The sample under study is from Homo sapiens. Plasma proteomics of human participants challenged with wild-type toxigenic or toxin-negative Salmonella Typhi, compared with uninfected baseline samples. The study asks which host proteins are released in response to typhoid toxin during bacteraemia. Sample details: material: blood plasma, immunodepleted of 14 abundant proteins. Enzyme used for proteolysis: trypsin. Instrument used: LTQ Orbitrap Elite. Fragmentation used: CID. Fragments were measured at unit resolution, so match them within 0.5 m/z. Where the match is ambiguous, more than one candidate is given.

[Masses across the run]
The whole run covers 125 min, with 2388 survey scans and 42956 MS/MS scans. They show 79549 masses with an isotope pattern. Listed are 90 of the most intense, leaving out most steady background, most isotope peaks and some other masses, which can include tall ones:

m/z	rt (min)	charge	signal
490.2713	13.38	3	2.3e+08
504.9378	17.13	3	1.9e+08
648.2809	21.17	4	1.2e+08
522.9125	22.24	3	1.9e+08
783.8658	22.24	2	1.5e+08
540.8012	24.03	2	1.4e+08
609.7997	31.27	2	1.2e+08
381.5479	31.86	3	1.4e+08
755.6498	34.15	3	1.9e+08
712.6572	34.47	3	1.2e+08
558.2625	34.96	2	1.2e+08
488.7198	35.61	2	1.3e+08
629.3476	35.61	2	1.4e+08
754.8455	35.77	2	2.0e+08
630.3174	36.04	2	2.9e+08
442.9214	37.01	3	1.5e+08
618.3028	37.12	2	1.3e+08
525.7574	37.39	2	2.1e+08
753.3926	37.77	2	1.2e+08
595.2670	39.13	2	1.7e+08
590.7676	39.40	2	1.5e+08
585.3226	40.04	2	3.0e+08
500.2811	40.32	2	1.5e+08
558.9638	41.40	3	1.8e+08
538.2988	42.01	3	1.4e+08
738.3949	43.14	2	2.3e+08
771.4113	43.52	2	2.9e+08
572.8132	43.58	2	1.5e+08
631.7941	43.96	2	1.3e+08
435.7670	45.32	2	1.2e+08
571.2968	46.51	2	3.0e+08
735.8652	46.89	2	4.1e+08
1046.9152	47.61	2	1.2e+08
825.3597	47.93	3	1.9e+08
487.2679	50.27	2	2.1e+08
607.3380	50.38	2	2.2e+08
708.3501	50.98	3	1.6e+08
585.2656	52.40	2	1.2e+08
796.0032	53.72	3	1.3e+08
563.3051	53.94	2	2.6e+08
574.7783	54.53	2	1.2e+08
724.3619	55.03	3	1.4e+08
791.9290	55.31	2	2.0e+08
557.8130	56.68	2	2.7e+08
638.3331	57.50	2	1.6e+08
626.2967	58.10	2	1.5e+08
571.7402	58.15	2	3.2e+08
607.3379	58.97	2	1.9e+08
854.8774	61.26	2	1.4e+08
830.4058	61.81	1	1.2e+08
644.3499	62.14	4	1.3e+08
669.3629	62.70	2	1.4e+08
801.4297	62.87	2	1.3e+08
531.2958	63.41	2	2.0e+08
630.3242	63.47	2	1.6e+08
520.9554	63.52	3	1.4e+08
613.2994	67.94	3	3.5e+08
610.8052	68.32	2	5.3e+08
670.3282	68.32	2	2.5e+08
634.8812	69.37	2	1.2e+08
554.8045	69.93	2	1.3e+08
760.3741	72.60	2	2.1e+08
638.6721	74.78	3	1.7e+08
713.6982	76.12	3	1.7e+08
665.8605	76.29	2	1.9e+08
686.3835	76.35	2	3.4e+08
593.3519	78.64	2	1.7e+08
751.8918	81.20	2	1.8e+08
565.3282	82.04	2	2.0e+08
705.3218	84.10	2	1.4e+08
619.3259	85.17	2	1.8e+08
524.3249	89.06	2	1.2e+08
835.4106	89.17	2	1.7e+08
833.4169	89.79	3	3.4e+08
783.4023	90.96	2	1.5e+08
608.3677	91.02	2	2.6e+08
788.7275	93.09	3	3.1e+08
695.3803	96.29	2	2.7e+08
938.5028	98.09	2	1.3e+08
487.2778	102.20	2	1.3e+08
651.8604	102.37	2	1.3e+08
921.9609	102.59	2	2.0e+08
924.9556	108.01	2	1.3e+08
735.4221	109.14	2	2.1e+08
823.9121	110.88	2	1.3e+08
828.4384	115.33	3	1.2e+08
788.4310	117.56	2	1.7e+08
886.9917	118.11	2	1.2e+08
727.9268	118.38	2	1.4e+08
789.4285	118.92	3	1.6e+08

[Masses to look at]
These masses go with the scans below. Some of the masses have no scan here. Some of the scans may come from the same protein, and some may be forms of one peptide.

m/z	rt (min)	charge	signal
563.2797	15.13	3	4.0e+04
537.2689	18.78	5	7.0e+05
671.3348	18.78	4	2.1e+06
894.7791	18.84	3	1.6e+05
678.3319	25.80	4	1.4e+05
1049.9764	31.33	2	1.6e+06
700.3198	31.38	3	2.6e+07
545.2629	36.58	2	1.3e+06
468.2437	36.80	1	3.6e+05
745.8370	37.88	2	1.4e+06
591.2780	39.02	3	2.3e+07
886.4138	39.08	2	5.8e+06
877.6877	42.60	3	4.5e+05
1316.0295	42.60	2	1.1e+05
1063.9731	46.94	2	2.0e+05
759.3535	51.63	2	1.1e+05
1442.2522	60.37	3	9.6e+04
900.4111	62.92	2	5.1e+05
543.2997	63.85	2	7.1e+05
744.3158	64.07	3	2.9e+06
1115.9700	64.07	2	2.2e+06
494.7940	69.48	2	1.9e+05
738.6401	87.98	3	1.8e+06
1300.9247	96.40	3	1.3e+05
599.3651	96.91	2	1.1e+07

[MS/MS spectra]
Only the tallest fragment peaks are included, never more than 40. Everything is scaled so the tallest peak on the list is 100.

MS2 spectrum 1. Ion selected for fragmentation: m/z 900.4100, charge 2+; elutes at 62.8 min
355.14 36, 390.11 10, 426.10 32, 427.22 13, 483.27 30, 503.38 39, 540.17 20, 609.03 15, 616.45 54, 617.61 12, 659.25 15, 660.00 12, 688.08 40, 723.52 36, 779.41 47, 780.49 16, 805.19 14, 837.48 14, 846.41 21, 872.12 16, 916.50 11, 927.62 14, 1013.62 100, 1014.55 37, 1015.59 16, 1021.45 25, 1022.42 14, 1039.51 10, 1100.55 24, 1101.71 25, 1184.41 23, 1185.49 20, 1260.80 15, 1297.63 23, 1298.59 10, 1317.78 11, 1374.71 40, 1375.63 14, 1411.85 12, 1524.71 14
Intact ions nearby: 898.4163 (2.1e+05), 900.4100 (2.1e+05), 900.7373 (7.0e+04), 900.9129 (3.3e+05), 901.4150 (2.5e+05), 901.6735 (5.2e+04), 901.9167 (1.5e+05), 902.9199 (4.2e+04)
Peptide: (fo)-YYAGGC(cam)SPHYILNTR
Reliability: probable, 90%
Competing matches: none
Source protein: Complement component C8 beta chain (C8B, P07358)
Annotation: y4 at 503.38, y5 at 616.45, y6 at 779.41, y7 at 916.50, y8 at 1013.62, y9 at 1100.55, y10 at 1260.80, y11 at 1317.78, y11++ at 659.25, y12 at 1374.71, y12++ at 688.08, y13++ at 723.52, y14++ at 805.19, b2 at 355.14, b3 at 426.10, b4 at 483.27, b5 at 540.17, b9 at 1021.45, b10 at 1184.41, b11 at 1297.63, b13 at 1524.71, b3 iso1 at 427.22, y5 iso1 at 617.61, y6 iso1 at 780.49, y8 iso1 at 1014.55, b9 iso1 at 1022.42, b10 iso1 at 1185.49, b11 iso1 at 1298.59, y12 iso1 at 1375.63

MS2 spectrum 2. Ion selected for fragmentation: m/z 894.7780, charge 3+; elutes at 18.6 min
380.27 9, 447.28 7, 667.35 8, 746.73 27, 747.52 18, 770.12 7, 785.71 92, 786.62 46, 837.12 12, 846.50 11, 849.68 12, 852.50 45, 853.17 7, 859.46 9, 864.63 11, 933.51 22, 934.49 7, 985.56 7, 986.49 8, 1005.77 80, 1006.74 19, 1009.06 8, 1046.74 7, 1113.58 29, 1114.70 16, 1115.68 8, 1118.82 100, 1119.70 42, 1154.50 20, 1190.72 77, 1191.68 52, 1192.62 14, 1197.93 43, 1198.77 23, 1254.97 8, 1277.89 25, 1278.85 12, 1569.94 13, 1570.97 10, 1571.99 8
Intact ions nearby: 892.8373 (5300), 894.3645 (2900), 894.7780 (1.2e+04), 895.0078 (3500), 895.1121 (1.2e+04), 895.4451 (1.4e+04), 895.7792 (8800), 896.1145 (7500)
Peptide: KC(cam)SAPEPSQKPPGKPC(cam)PGLAYEQR
Reliability: confident, 99%
Competing matches: none
Source protein: Properdin (CFP, P27918)
Annotation: y8 at 933.51, y14 at 1569.94, y14++ at 785.71, y15++ at 849.68, y18++ at 1005.77, y20++ at 1118.82, y21++ at 1154.50, y21+++ at 770.12, y22++ at 1197.93, y23++ at 1277.89, y23+++ at 852.50, b4 at 447.28, b9 at 985.56, b10 at 1113.58, b19++ at 1009.06, b23++ at 1254.97, b23+++ at 837.12, y23-H2O+++ or y23-NH3+++ at 846.50, y10 or b22++ at 1190.72, y8 iso1 at 934.49, b10 iso1 at 1114.70, y14 iso1 at 1570.97

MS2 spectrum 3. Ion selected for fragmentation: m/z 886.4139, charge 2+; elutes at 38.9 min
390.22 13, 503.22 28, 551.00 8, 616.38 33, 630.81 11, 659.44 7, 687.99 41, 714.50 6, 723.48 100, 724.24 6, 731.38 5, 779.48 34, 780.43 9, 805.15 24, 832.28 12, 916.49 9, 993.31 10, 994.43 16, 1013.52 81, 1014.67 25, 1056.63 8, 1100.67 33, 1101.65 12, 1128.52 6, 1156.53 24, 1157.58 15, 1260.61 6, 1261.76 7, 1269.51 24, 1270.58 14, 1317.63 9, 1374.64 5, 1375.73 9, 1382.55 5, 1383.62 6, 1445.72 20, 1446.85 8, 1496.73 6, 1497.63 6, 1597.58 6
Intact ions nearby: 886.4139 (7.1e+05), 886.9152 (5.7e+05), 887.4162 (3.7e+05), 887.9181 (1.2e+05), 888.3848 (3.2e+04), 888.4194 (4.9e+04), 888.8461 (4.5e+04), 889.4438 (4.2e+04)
Compared with scan 1, this peptide measures about 27.99 Da lighter. The peaks in common include that scan's y9, y10, y11, y11++, y12, y12++, y13++ and y14++. Shifted by that mass: scan 1's b9 to 993.31, b10 to 1156.53, b11 to 1269.51, b13 to 1496.73.
Peptide: YYAGGC(cam)SPHYILNTR
Reliability: confident, 99%
Competing matches: none
Source protein: Complement component C8 beta chain (C8B, P07358)
Annotation: y3 at 390.22, y4 at 503.22, y5 at 616.38, y6 at 779.48, y7 at 916.49, y8 at 1013.52, y9 at 1100.67, y9++ at 551.00, y10 at 1260.61, y10++ at 630.81, y11 at 1317.63, y11++ at 659.44, y12 at 1374.64, y12++ at 687.99, y13 at 1445.72, y13++ at 723.48, y14++ at 805.15, b9 at 993.31, b10 at 1156.53, b11 at 1269.51, b12 at 1382.55, b13 at 1496.73, b14 at 1597.58, y13-H2O++ at 714.50, a7 at 731.38, a10 at 1128.52, y6 iso1 at 780.43, y8 iso1 at 1014.67, y9 iso1 at 1101.65, b10 iso1 at 1157.58, b11 iso1 at 1270.58, b12 iso1 at 1383.62, y13 iso1 at 1446.85, b13 iso1 at 1497.63

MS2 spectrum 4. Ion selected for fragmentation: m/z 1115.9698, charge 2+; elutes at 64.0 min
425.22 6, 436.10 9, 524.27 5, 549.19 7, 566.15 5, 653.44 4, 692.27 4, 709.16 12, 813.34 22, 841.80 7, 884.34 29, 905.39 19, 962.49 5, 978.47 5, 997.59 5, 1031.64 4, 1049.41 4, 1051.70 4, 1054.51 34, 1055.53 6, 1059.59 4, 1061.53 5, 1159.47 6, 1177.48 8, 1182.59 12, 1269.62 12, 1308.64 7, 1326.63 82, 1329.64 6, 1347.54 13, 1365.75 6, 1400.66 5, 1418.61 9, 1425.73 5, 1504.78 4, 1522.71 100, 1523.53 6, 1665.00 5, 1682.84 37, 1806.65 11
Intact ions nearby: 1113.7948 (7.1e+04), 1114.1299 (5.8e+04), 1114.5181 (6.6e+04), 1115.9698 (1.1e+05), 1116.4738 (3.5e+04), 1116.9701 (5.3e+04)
Peptide: C(cam)DC(cam)IC(cam)PVGSQGLAC(cam)EVSYR
Reliability: confident, 99%
Competing matches: none
Source protein: Complement component C8 beta chain (C8B, P07358)
Annotation: y3 at 425.22, y4 at 524.27, y5 at 653.44, y6 at 813.34, y7 at 884.34, y8 at 997.59, y9 at 1054.51, y10 at 1182.59, y11 at 1269.62, y12 at 1326.63, y13 at 1425.73, y14 at 1522.71, y15 at 1682.84, y15++ at 841.80, y17++ at 978.47, b3 at 436.10, b4 at 549.19, b5 at 709.16, b7 at 905.39, b8 at 962.49, b9 at 1049.41, b10 at 1177.48, b12 at 1347.54, b13 at 1418.61, b16 at 1806.65, y12-H2O at 1308.64, y14-H2O at 1504.78, b5-NH3 at 692.27, b10-H2O at 1159.47, b12-H2O at 1329.64, b13-H2O at 1400.66, y9 iso1 at 1055.53, y14 iso1 at 1523.53

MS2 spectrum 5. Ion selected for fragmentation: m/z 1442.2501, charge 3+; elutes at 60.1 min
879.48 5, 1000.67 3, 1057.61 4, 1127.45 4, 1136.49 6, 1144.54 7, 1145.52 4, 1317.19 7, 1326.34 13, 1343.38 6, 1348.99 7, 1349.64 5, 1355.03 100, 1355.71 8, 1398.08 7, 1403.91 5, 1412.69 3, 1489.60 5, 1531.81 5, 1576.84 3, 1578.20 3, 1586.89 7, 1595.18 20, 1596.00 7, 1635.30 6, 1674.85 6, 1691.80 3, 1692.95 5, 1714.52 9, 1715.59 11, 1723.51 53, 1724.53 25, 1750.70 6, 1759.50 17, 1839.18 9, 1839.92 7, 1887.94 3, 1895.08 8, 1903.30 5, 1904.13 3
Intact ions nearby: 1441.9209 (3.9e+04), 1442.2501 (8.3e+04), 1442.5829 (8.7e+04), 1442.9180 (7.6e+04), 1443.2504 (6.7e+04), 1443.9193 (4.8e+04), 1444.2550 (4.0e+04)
Peptide: FDPC(cam)QC(cam)APC(cam)PNN(deam)GRPTLSGTEC(cam)LC(cam)VC(cam)QSGTYGENC(cam)EK
Reliability: likely, 75%
Competing matches: FDPC(cam)QC(cam)APC(cam)PN(deam)NGRPTLSGTEC(cam)LC(cam)VC(cam)QSGTYGENC(cam)EK (unlikely, 5%)
Source protein: Complement component C6 (C6, P13671), if the peptide is right
Annotation (top candidate): y8 at 1000.67, y10 at 1144.54, y13 at 1531.81, y14 at 1691.80, y24++ at 1403.91, y26++ at 1489.60, y28++ at 1595.18, y30++ at 1723.51, y31++ at 1759.50, y32++ at 1839.18, y33++ at 1903.30, y35+++ at 1355.03, b7 at 879.48, b9 at 1136.49, y10-NH3 at 1127.45, y30-NH3++ at 1715.59, y10 iso1 at 1145.52

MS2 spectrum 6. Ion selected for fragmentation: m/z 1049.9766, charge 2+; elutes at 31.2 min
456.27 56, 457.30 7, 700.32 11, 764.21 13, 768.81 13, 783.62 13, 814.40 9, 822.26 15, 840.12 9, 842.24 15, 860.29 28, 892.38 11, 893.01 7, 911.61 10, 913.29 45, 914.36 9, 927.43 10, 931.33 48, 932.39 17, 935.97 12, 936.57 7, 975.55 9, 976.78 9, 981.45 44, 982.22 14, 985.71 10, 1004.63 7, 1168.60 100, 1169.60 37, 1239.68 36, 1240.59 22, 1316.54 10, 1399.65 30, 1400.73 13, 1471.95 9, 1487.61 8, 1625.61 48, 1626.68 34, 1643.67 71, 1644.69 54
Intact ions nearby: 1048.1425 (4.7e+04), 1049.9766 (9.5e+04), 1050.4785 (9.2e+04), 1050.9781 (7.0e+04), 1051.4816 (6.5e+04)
Peptide: EVSSC(cam)HC(cam)APC(cam)QGNGVPVLK
Reliability: confident, 99%
Competing matches: none
Source protein: Complement component C8 beta chain (C8B, P07358)
Annotation: y4 at 456.27, y8 at 783.62, y9 at 911.61, y11 at 1168.60, y12 at 1239.68, y13 at 1399.65, y14++ at 768.81, y16++ at 892.38, y17++ at 935.97, y18++ at 985.71, b7 at 860.29, b8 at 931.33, b11 at 1316.54, b13 at 1487.61, b15 at 1643.67, b15++ at 822.26, b7-H2O at 842.24, b8-H2O at 913.29, b15-H2O at 1625.61, b6 or y13++ at 700.32, y4 iso1 at 457.30, b8-H2O iso1 at 914.36, b8 iso1 at 932.39, y11 iso1 at 1169.60, y12 iso1 at 1240.59, y13 iso1 at 1400.73, b15-H2O iso1 at 1626.68, b15 iso1 at 1644.69

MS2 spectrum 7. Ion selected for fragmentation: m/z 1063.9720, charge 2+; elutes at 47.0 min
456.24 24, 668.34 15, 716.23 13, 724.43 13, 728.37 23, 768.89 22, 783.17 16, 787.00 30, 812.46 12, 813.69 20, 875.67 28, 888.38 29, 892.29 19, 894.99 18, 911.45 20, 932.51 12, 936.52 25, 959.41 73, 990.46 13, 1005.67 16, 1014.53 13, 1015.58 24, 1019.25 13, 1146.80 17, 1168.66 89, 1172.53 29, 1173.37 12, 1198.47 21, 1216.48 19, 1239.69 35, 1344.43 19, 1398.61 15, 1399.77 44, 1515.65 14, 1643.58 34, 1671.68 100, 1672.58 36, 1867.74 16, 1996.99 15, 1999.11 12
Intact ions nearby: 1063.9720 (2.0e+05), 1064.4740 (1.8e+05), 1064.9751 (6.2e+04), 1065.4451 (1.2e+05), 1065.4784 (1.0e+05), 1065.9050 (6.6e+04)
Compared with scan 6, the neutral mass is about 27.99 Da heavier. Shared peaks include that scan's y9, y11, y12, y13 and y14++. Shifted by that mass: scan 6's b7 to 888.38, b8 to 959.41, b11 to 1344.43, b13 to 1515.65, b15 to 1671.68.
Peptide: (fo)-EVSSC(cam)HC(cam)APC(cam)QGNGVPVLK
Reliability: likely, 75%
Competing matches: EVS(fo)SC(cam)HC(cam)APC(cam)QGNGVPVLK (unlikely, 10%)
Source protein: Complement component C8 beta chain (C8B, P07358)
Annotation (top candidate): y9 at 911.45, y11 at 1168.66, y12 at 1239.69, y13 at 1399.77, y14++ at 768.89, b6 at 728.37, b7 at 888.38, b8 at 959.41, b10 at 1216.48, b11 at 1344.43, b13 at 1515.65, b14++ at 787.00, b15 at 1671.68, b17 at 1867.74, b10-H2O at 1198.47, y4 or y9++ at 456.24, b15 iso1 at 1672.58

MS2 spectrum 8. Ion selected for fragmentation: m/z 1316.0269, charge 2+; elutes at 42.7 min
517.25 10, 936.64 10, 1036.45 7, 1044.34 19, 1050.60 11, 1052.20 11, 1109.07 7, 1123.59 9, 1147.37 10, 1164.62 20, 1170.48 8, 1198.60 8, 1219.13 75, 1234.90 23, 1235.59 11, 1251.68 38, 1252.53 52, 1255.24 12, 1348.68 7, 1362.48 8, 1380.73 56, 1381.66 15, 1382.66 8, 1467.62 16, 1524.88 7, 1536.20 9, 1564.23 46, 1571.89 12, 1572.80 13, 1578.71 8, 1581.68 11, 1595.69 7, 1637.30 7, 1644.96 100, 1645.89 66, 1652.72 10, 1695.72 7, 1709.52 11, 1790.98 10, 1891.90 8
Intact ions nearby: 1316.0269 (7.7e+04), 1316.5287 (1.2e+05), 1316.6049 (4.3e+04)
Peptide: QC(cam)NNPPPQNGGSPC(cam)SGPASETLDC(cam)S
Reliability: probable, 90%
Competing matches: none
Source protein: Complement component C8 beta chain (C8B, P07358)
Annotation: y10 at 1036.45, y11 at 1123.59, y13 at 1380.73, y14 at 1467.62, y15 at 1524.88, y16 at 1581.68, y17 at 1695.72, b4 at 517.25, b8 at 936.64, b9 at 1050.60, b11 at 1164.62, b12 at 1251.68, b13 at 1348.68, b15 at 1595.69, b16 at 1652.72, y13-H2O at 1362.48, b11-NH3 at 1147.37, b15-NH3 at 1578.71, y13 iso1 at 1381.66

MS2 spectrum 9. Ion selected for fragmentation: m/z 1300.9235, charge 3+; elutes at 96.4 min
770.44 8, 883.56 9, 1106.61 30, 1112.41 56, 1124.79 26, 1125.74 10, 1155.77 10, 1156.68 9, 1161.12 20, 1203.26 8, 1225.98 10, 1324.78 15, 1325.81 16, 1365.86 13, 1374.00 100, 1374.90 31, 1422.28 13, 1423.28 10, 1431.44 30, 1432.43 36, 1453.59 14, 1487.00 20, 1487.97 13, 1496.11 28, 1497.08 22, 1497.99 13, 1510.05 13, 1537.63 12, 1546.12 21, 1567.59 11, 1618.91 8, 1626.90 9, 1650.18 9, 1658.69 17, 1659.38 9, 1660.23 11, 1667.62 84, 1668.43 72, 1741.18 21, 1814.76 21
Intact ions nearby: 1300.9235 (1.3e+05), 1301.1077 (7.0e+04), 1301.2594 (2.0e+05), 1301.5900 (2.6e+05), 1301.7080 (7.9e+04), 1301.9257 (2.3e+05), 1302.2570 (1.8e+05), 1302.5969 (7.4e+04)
Peptide: LC(cam)FFPFVEN(deam)GHSESSGQTHLEGDTVQIIC(cam)NTGYR
Reliability: likely, 70%
Competing matches: LC(cam)FFPFVENGHSESSGQ(deam)THLEGDTVQIIC(cam)NTGYR (unlikely, 10%)
Source protein: Complement factor H-related protein 1 (CFHR1, Q03591) (or a close relative), if the peptide is right
Annotation (top candidate): y6 at 770.44, y7 at 883.56, y9 at 1124.79, y11 at 1324.78, y25++ at 1374.00, y26++ at 1431.44, y27++ at 1496.11, y29++ at 1618.91, y30++ at 1667.62, y31++ at 1741.18, y31+++ at 1161.12, y32++ at 1814.76, b9 at 1155.77, b21++ at 1203.26, b26++ at 1453.59, b27++ at 1510.05, y26-H2O++ at 1422.28, y27-H2O++ at 1487.00, y9 iso1 at 1125.74, b9 iso1 at 1156.68, y11 iso1 at 1325.81

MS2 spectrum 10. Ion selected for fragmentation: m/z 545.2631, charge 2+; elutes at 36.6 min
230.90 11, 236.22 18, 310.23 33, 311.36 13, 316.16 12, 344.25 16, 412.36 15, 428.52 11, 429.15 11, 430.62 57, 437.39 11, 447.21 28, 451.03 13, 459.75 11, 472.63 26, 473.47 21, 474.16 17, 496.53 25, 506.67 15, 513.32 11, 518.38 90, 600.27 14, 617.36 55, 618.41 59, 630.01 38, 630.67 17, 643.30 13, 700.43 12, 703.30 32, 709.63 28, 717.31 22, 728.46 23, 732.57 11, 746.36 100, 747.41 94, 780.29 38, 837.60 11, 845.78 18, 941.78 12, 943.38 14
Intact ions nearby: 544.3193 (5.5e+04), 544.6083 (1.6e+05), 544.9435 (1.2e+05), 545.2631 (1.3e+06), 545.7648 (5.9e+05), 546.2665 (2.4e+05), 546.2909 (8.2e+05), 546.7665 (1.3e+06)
Peptide: (fo)-SDLEVAHYK
Reliability: likely, 80%
Competing matches: S(fo)DLEVAHYK (unlikely, 10%)
Source protein: Complement component C8 beta chain (C8B, P07358)
Annotation (top candidate): y2 at 310.23, y3 at 447.21, y4 at 518.38, y5 at 617.36, y6 at 746.36, y7++ at 430.62, b2 at 230.90, b3 at 344.25, b6 at 643.30, b7 at 780.29, b8 at 943.38, y5-NH3 at 600.27, y6-H2O at 728.46, a3 at 316.16

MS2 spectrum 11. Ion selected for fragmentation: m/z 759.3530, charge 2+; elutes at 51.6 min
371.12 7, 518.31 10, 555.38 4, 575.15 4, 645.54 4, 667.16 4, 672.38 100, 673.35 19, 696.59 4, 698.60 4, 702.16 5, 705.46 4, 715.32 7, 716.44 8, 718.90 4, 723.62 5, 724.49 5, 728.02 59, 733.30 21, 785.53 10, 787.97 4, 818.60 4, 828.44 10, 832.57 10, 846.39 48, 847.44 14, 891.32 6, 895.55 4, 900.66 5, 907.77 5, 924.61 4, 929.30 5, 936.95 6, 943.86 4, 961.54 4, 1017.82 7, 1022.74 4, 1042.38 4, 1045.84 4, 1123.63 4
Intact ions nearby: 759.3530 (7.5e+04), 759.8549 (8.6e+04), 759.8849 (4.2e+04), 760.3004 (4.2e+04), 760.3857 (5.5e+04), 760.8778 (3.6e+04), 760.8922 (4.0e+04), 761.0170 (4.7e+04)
Peptide: (fo)-SISC(cam)QEIPGQQSR
Reliability: likely, 80%
Competing matches: S(fo)ISC(cam)QEIPGQQSR (unlikely, 5%)
Source protein: Properdin (CFP, P27918)
Annotation (top candidate): y4 at 518.31, y6 at 672.38, y7 at 785.53, b6 at 733.30, b7 at 846.39, b6-H2O at 715.32, b7-H2O at 828.44, y6 iso1 at 673.35, b7 iso1 at 847.44

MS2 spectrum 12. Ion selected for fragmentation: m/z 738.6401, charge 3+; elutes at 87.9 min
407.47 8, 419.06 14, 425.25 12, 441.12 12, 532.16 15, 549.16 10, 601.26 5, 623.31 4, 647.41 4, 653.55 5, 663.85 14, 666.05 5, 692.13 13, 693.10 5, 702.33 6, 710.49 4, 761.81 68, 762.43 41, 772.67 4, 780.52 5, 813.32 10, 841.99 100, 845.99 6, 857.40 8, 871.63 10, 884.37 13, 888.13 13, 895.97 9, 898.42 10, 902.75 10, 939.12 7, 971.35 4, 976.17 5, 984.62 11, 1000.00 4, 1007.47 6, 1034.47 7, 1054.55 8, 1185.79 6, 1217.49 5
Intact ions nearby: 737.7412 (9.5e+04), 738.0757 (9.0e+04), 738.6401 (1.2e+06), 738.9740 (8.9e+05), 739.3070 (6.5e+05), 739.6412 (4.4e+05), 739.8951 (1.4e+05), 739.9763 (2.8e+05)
Against scan 4, this peptide measures about 17.03 Da lighter. Shared peaks include that scan's y3, y6, y7, y9 and y15++. Moved by the same mass: scan 4's b3 to 419.06, b4 to 532.16, b5 to 692.13.
Peptide: C(pyrocam)DC(cam)IC(cam)PVGSQGLAC(cam)EVSYR
Reliability: likely, 75%
Competing matches: none
Source protein: Complement component C8 beta chain (C8B, P07358), if the peptide is right
Annotation: y3 at 425.25, y6 at 813.32, y7 at 884.37, y9 at 1054.55, y12++ at 663.85, y14++ at 761.81, y15++ at 841.99, y16++ at 898.42, b3 at 419.06, b4 at 532.16, b5 at 692.13, b11 at 1217.49, b15++ at 845.99, b5 iso1 at 693.10

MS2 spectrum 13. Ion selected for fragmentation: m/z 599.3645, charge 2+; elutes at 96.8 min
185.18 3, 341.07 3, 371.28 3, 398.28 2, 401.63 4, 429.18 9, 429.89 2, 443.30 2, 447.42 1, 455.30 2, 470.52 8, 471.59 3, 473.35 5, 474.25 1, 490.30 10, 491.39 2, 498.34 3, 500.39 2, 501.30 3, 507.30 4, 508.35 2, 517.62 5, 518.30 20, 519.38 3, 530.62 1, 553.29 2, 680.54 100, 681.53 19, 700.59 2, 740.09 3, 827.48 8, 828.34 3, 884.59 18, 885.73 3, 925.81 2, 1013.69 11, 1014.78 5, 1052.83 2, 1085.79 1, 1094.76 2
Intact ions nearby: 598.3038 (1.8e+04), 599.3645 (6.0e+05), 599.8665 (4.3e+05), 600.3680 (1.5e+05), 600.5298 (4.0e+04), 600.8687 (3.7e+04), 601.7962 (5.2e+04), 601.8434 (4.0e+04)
Peptide: LAEGFPLPLLK
Reliability: confident, 99%
Competing matches: none
Source protein: Lipopolysaccharide-binding protein (LBP, P18428)
Annotation: y4 at 470.52, y6 at 680.54, y7 at 827.48, y8 at 884.59, y9 at 1013.69, y9++ at 507.30, b2 at 185.18, b4 at 371.28, b5 at 518.30, y9-H2O++ at 498.34, b5-H2O at 500.39, b5-NH3 at 501.30, a5 at 490.30, y4 iso1 at 471.59, b5 iso1 at 519.38, y6 iso1 at 681.53, y7 iso1 at 828.34, y8 iso1 at 885.73, y9 iso1 at 1014.78

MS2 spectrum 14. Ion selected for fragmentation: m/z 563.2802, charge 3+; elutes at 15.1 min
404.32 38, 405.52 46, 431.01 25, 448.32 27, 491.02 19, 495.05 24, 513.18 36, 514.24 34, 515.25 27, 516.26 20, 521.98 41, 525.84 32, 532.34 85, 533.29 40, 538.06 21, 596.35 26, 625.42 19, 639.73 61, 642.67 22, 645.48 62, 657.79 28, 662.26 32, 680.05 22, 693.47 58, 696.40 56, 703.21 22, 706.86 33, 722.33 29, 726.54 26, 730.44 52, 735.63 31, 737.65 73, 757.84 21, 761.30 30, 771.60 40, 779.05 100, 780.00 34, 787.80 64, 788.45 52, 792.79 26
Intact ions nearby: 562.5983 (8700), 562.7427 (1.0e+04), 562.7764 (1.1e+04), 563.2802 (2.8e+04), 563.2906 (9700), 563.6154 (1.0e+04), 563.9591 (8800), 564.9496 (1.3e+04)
Peptide: LS(fo)EKHEGSFIQGAEK
Reliability: possible, 60%
Competing matches: (fo)-LSEKHEGSFIQGAEK (unlikely, 20%); LSEKHEGS(fo)FIQGAEK (unlikely, 5%)
Source protein: Complement component C6 (C6, P13671)
Annotation (top candidate): y4 at 404.32, y5 at 532.34, y6 at 645.48, y13++ at 730.44, y14++ at 787.80, y14+++ at 525.84, b7++ at 405.52, b13++ at 706.86, b14++ at 771.60

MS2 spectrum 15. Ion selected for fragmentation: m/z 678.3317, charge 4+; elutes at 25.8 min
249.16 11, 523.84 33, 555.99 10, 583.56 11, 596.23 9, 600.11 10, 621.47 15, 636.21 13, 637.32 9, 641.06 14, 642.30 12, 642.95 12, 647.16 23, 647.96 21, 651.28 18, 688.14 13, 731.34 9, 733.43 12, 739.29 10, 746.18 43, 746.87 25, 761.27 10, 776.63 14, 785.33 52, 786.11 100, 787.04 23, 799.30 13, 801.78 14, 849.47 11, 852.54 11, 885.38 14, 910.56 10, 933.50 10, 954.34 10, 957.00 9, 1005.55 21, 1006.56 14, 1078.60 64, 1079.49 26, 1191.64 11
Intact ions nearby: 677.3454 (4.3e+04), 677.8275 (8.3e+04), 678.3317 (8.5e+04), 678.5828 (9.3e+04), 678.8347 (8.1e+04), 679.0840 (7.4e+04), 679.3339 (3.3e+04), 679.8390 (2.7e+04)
Peptide: (fo)-KC(cam)SAPEPSQKPPGKPC(cam)PGLAYEQR
Reliability: unlikely, 25%
Competing matches: KC(cam)S(fo)APEPSQKPPGKPC(cam)PGLAYEQR (unlikely, 5%)
Source protein: Properdin (CFP, P27918), if the peptide is right
Annotation (top candidate): y8 at 933.50, y14++ at 785.33, y14+++ at 523.84, y15++ at 849.47, y17++ at 957.00, y18++ at 1005.55, y20+++ at 746.18, b8 at 885.38, b14++ or y6-H2O at 761.27

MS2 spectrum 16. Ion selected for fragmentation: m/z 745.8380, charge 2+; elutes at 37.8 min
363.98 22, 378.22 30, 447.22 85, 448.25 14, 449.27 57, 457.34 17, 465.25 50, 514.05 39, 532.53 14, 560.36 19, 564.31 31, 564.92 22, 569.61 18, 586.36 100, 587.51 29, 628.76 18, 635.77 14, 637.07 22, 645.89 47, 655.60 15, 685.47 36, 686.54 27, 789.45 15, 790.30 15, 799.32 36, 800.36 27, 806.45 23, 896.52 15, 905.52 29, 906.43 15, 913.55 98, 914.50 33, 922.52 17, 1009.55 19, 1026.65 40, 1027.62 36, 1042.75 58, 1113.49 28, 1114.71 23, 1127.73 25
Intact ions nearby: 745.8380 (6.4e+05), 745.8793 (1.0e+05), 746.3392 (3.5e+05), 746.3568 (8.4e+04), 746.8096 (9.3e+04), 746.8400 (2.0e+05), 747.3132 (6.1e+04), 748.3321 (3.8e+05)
Peptide: (fo)-GDYTLNNVHAC(cam)AK
Reliability: probable, 90%
Competing matches: none
Source protein: Complement component C8 beta chain (C8B, P07358)
Annotation: y3 at 378.22, y4 at 449.27, y5 at 586.36, y6 at 685.47, y7 at 799.32, y8 at 913.55, y8++ at 457.34, y9 at 1026.65, y9++ at 514.05, y10 at 1127.73, y10++ at 564.31, y11++ at 645.89, b4 at 465.25, b7 at 806.45, b8 at 905.52, b10 at 1113.49, y8-NH3 at 896.52, y9-NH3 at 1009.55, b4-H2O at 447.22, b5-H2O at 560.36, b7-NH3 at 789.45, b4-H2O iso1 at 448.25, y5 iso1 at 587.51, b8 iso1 at 906.43, y8 iso1 at 914.50

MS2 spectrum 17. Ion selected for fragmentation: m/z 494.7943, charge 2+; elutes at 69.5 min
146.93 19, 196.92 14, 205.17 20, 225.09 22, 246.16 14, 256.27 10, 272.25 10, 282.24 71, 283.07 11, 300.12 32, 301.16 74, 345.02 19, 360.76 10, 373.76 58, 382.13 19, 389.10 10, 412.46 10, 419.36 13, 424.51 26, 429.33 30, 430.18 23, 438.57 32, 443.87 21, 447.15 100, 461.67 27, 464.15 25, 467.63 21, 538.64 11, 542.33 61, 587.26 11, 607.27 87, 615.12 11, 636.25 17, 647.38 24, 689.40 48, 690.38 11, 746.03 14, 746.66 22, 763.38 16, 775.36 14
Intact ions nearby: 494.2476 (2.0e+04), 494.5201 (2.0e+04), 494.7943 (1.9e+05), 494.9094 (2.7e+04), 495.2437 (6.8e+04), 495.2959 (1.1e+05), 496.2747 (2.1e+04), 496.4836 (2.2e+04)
Peptide: (fo)-ITGFLKPGK
Reliability: probable, 90%
Competing matches: none
Source protein: Lipopolysaccharide-binding protein (LBP, P18428)
Annotation: y3 at 301.16, y4 at 429.33, y5 at 542.33, y6 at 689.40, y7++ at 373.76, y8++ at 424.51, b3 at 300.12, b4 at 447.15, b2-H2O at 225.09, y6 iso1 at 690.38

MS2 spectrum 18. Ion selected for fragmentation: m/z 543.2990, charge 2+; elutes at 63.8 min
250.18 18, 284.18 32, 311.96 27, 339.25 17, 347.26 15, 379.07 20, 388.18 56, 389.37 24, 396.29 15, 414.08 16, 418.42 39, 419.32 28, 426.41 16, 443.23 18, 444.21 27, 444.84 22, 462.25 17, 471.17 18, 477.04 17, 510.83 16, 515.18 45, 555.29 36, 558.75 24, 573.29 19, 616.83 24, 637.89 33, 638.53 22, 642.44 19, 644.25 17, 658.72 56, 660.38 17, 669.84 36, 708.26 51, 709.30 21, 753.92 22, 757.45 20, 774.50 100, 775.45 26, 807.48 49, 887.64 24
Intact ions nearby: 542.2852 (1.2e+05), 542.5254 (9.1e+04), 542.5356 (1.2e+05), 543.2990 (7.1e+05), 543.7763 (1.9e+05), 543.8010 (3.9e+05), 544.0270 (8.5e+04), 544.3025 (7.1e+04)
Peptide: (fo)-GILNEIKDR
Reliability: probable, 85%
Competing matches: none
Source protein: Complement component C8 beta chain (C8B, P07358)
Annotation: y3 at 418.42, y5 at 660.38, y6 at 774.50, y6++ at 388.18, y7 at 887.64, b4 at 426.41, b5 at 555.29, y5-H2O at 642.44, y6-NH3 at 757.45, a3 at 284.18, y6 iso1 at 775.45

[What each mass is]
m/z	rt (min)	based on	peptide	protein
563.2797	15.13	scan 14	LS(fo)EKHEGSFIQGAEK (site uncertain)	C6
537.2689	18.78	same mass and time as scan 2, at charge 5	KC(cam)SAPEPSQKPPGKPC(cam)PGLAYEQR	CFP
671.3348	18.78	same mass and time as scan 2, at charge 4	KC(cam)SAPEPSQKPPGKPC(cam)PGLAYEQR	CFP
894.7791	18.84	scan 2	KC(cam)SAPEPSQKPPGKPC(cam)PGLAYEQR	CFP
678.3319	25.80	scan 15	(fo)-KC(cam)SAPEPSQKPPGKPC(cam)PGLAYEQR (only a guess)	CFP, if the peptide is right
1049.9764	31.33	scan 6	EVSSC(cam)HC(cam)APC(cam)QGNGVPVLK	C8B
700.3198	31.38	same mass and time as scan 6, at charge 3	EVSSC(cam)HC(cam)APC(cam)QGNGVPVLK	C8B
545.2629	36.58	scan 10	(fo)-SDLEVAHYK (site uncertain)	C8B
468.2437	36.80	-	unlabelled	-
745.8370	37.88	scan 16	(fo)-GDYTLNNVHAC(cam)AK	C8B
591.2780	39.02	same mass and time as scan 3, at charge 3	YYAGGC(cam)SPHYILNTR	C8B
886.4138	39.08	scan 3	YYAGGC(cam)SPHYILNTR	C8B
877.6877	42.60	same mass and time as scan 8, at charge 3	QC(cam)NNPPPQNGGSPC(cam)SGPASETLDC(cam)S	C8B
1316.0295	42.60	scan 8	QC(cam)NNPPPQNGGSPC(cam)SGPASETLDC(cam)S	C8B
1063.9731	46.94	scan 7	(fo)-EVSSC(cam)HC(cam)APC(cam)QGNGVPVLK (site uncertain)	C8B
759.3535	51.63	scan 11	(fo)-SISC(cam)QEIPGQQSR (site uncertain)	CFP
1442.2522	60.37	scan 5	FDPC(cam)QC(cam)APC(cam)PNN(deam)GRPTLSGTEC(cam)LC(cam)VC(cam)QSGTYGENC(cam)EK (uncertain)	C6, if the peptide is right
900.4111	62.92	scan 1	(fo)-YYAGGC(cam)SPHYILNTR	C8B
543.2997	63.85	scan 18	(fo)-GILNEIKDR	C8B
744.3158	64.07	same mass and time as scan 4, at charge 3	C(cam)DC(cam)IC(cam)PVGSQGLAC(cam)EVSYR	C8B
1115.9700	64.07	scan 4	C(cam)DC(cam)IC(cam)PVGSQGLAC(cam)EVSYR	C8B
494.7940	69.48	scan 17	(fo)-ITGFLKPGK	LBP
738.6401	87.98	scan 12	C(pyrocam)DC(cam)IC(cam)PVGSQGLAC(cam)EVSYR (uncertain)	C8B, if the peptide is right
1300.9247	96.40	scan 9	LC(cam)FFPFVEN(deam)GHSESSGQTHLEGDTVQIIC(cam)NTGYR (uncertain)	CFHR1 (or a close relative), if the peptide is right
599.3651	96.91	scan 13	LAEGFPLPLLK	LBP

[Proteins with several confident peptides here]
- Scans 1, 3, 4, 6, 7, 8, 10, 16 and 18: 7 peptides of Complement component C8 beta chain (C8B, P07358). These scans cover residues 195-209, 297-305, 368-380, 405-413, 499-517, 521-539 and 567-591 of its 591 residues. Scan 12 may belong here too.
- Scans 2 and 11: 2 peptides of Properdin (CFP, P27918). These scans cover residues 223-246 and 334-346 of its 469 residues. Scan 15 may belong here too.
- Scans 13 and 17: 2 peptides of Lipopolysaccharide-binding protein (LBP, P18428). These scans cover residues 398-406 and 444-454 of its 481 residues.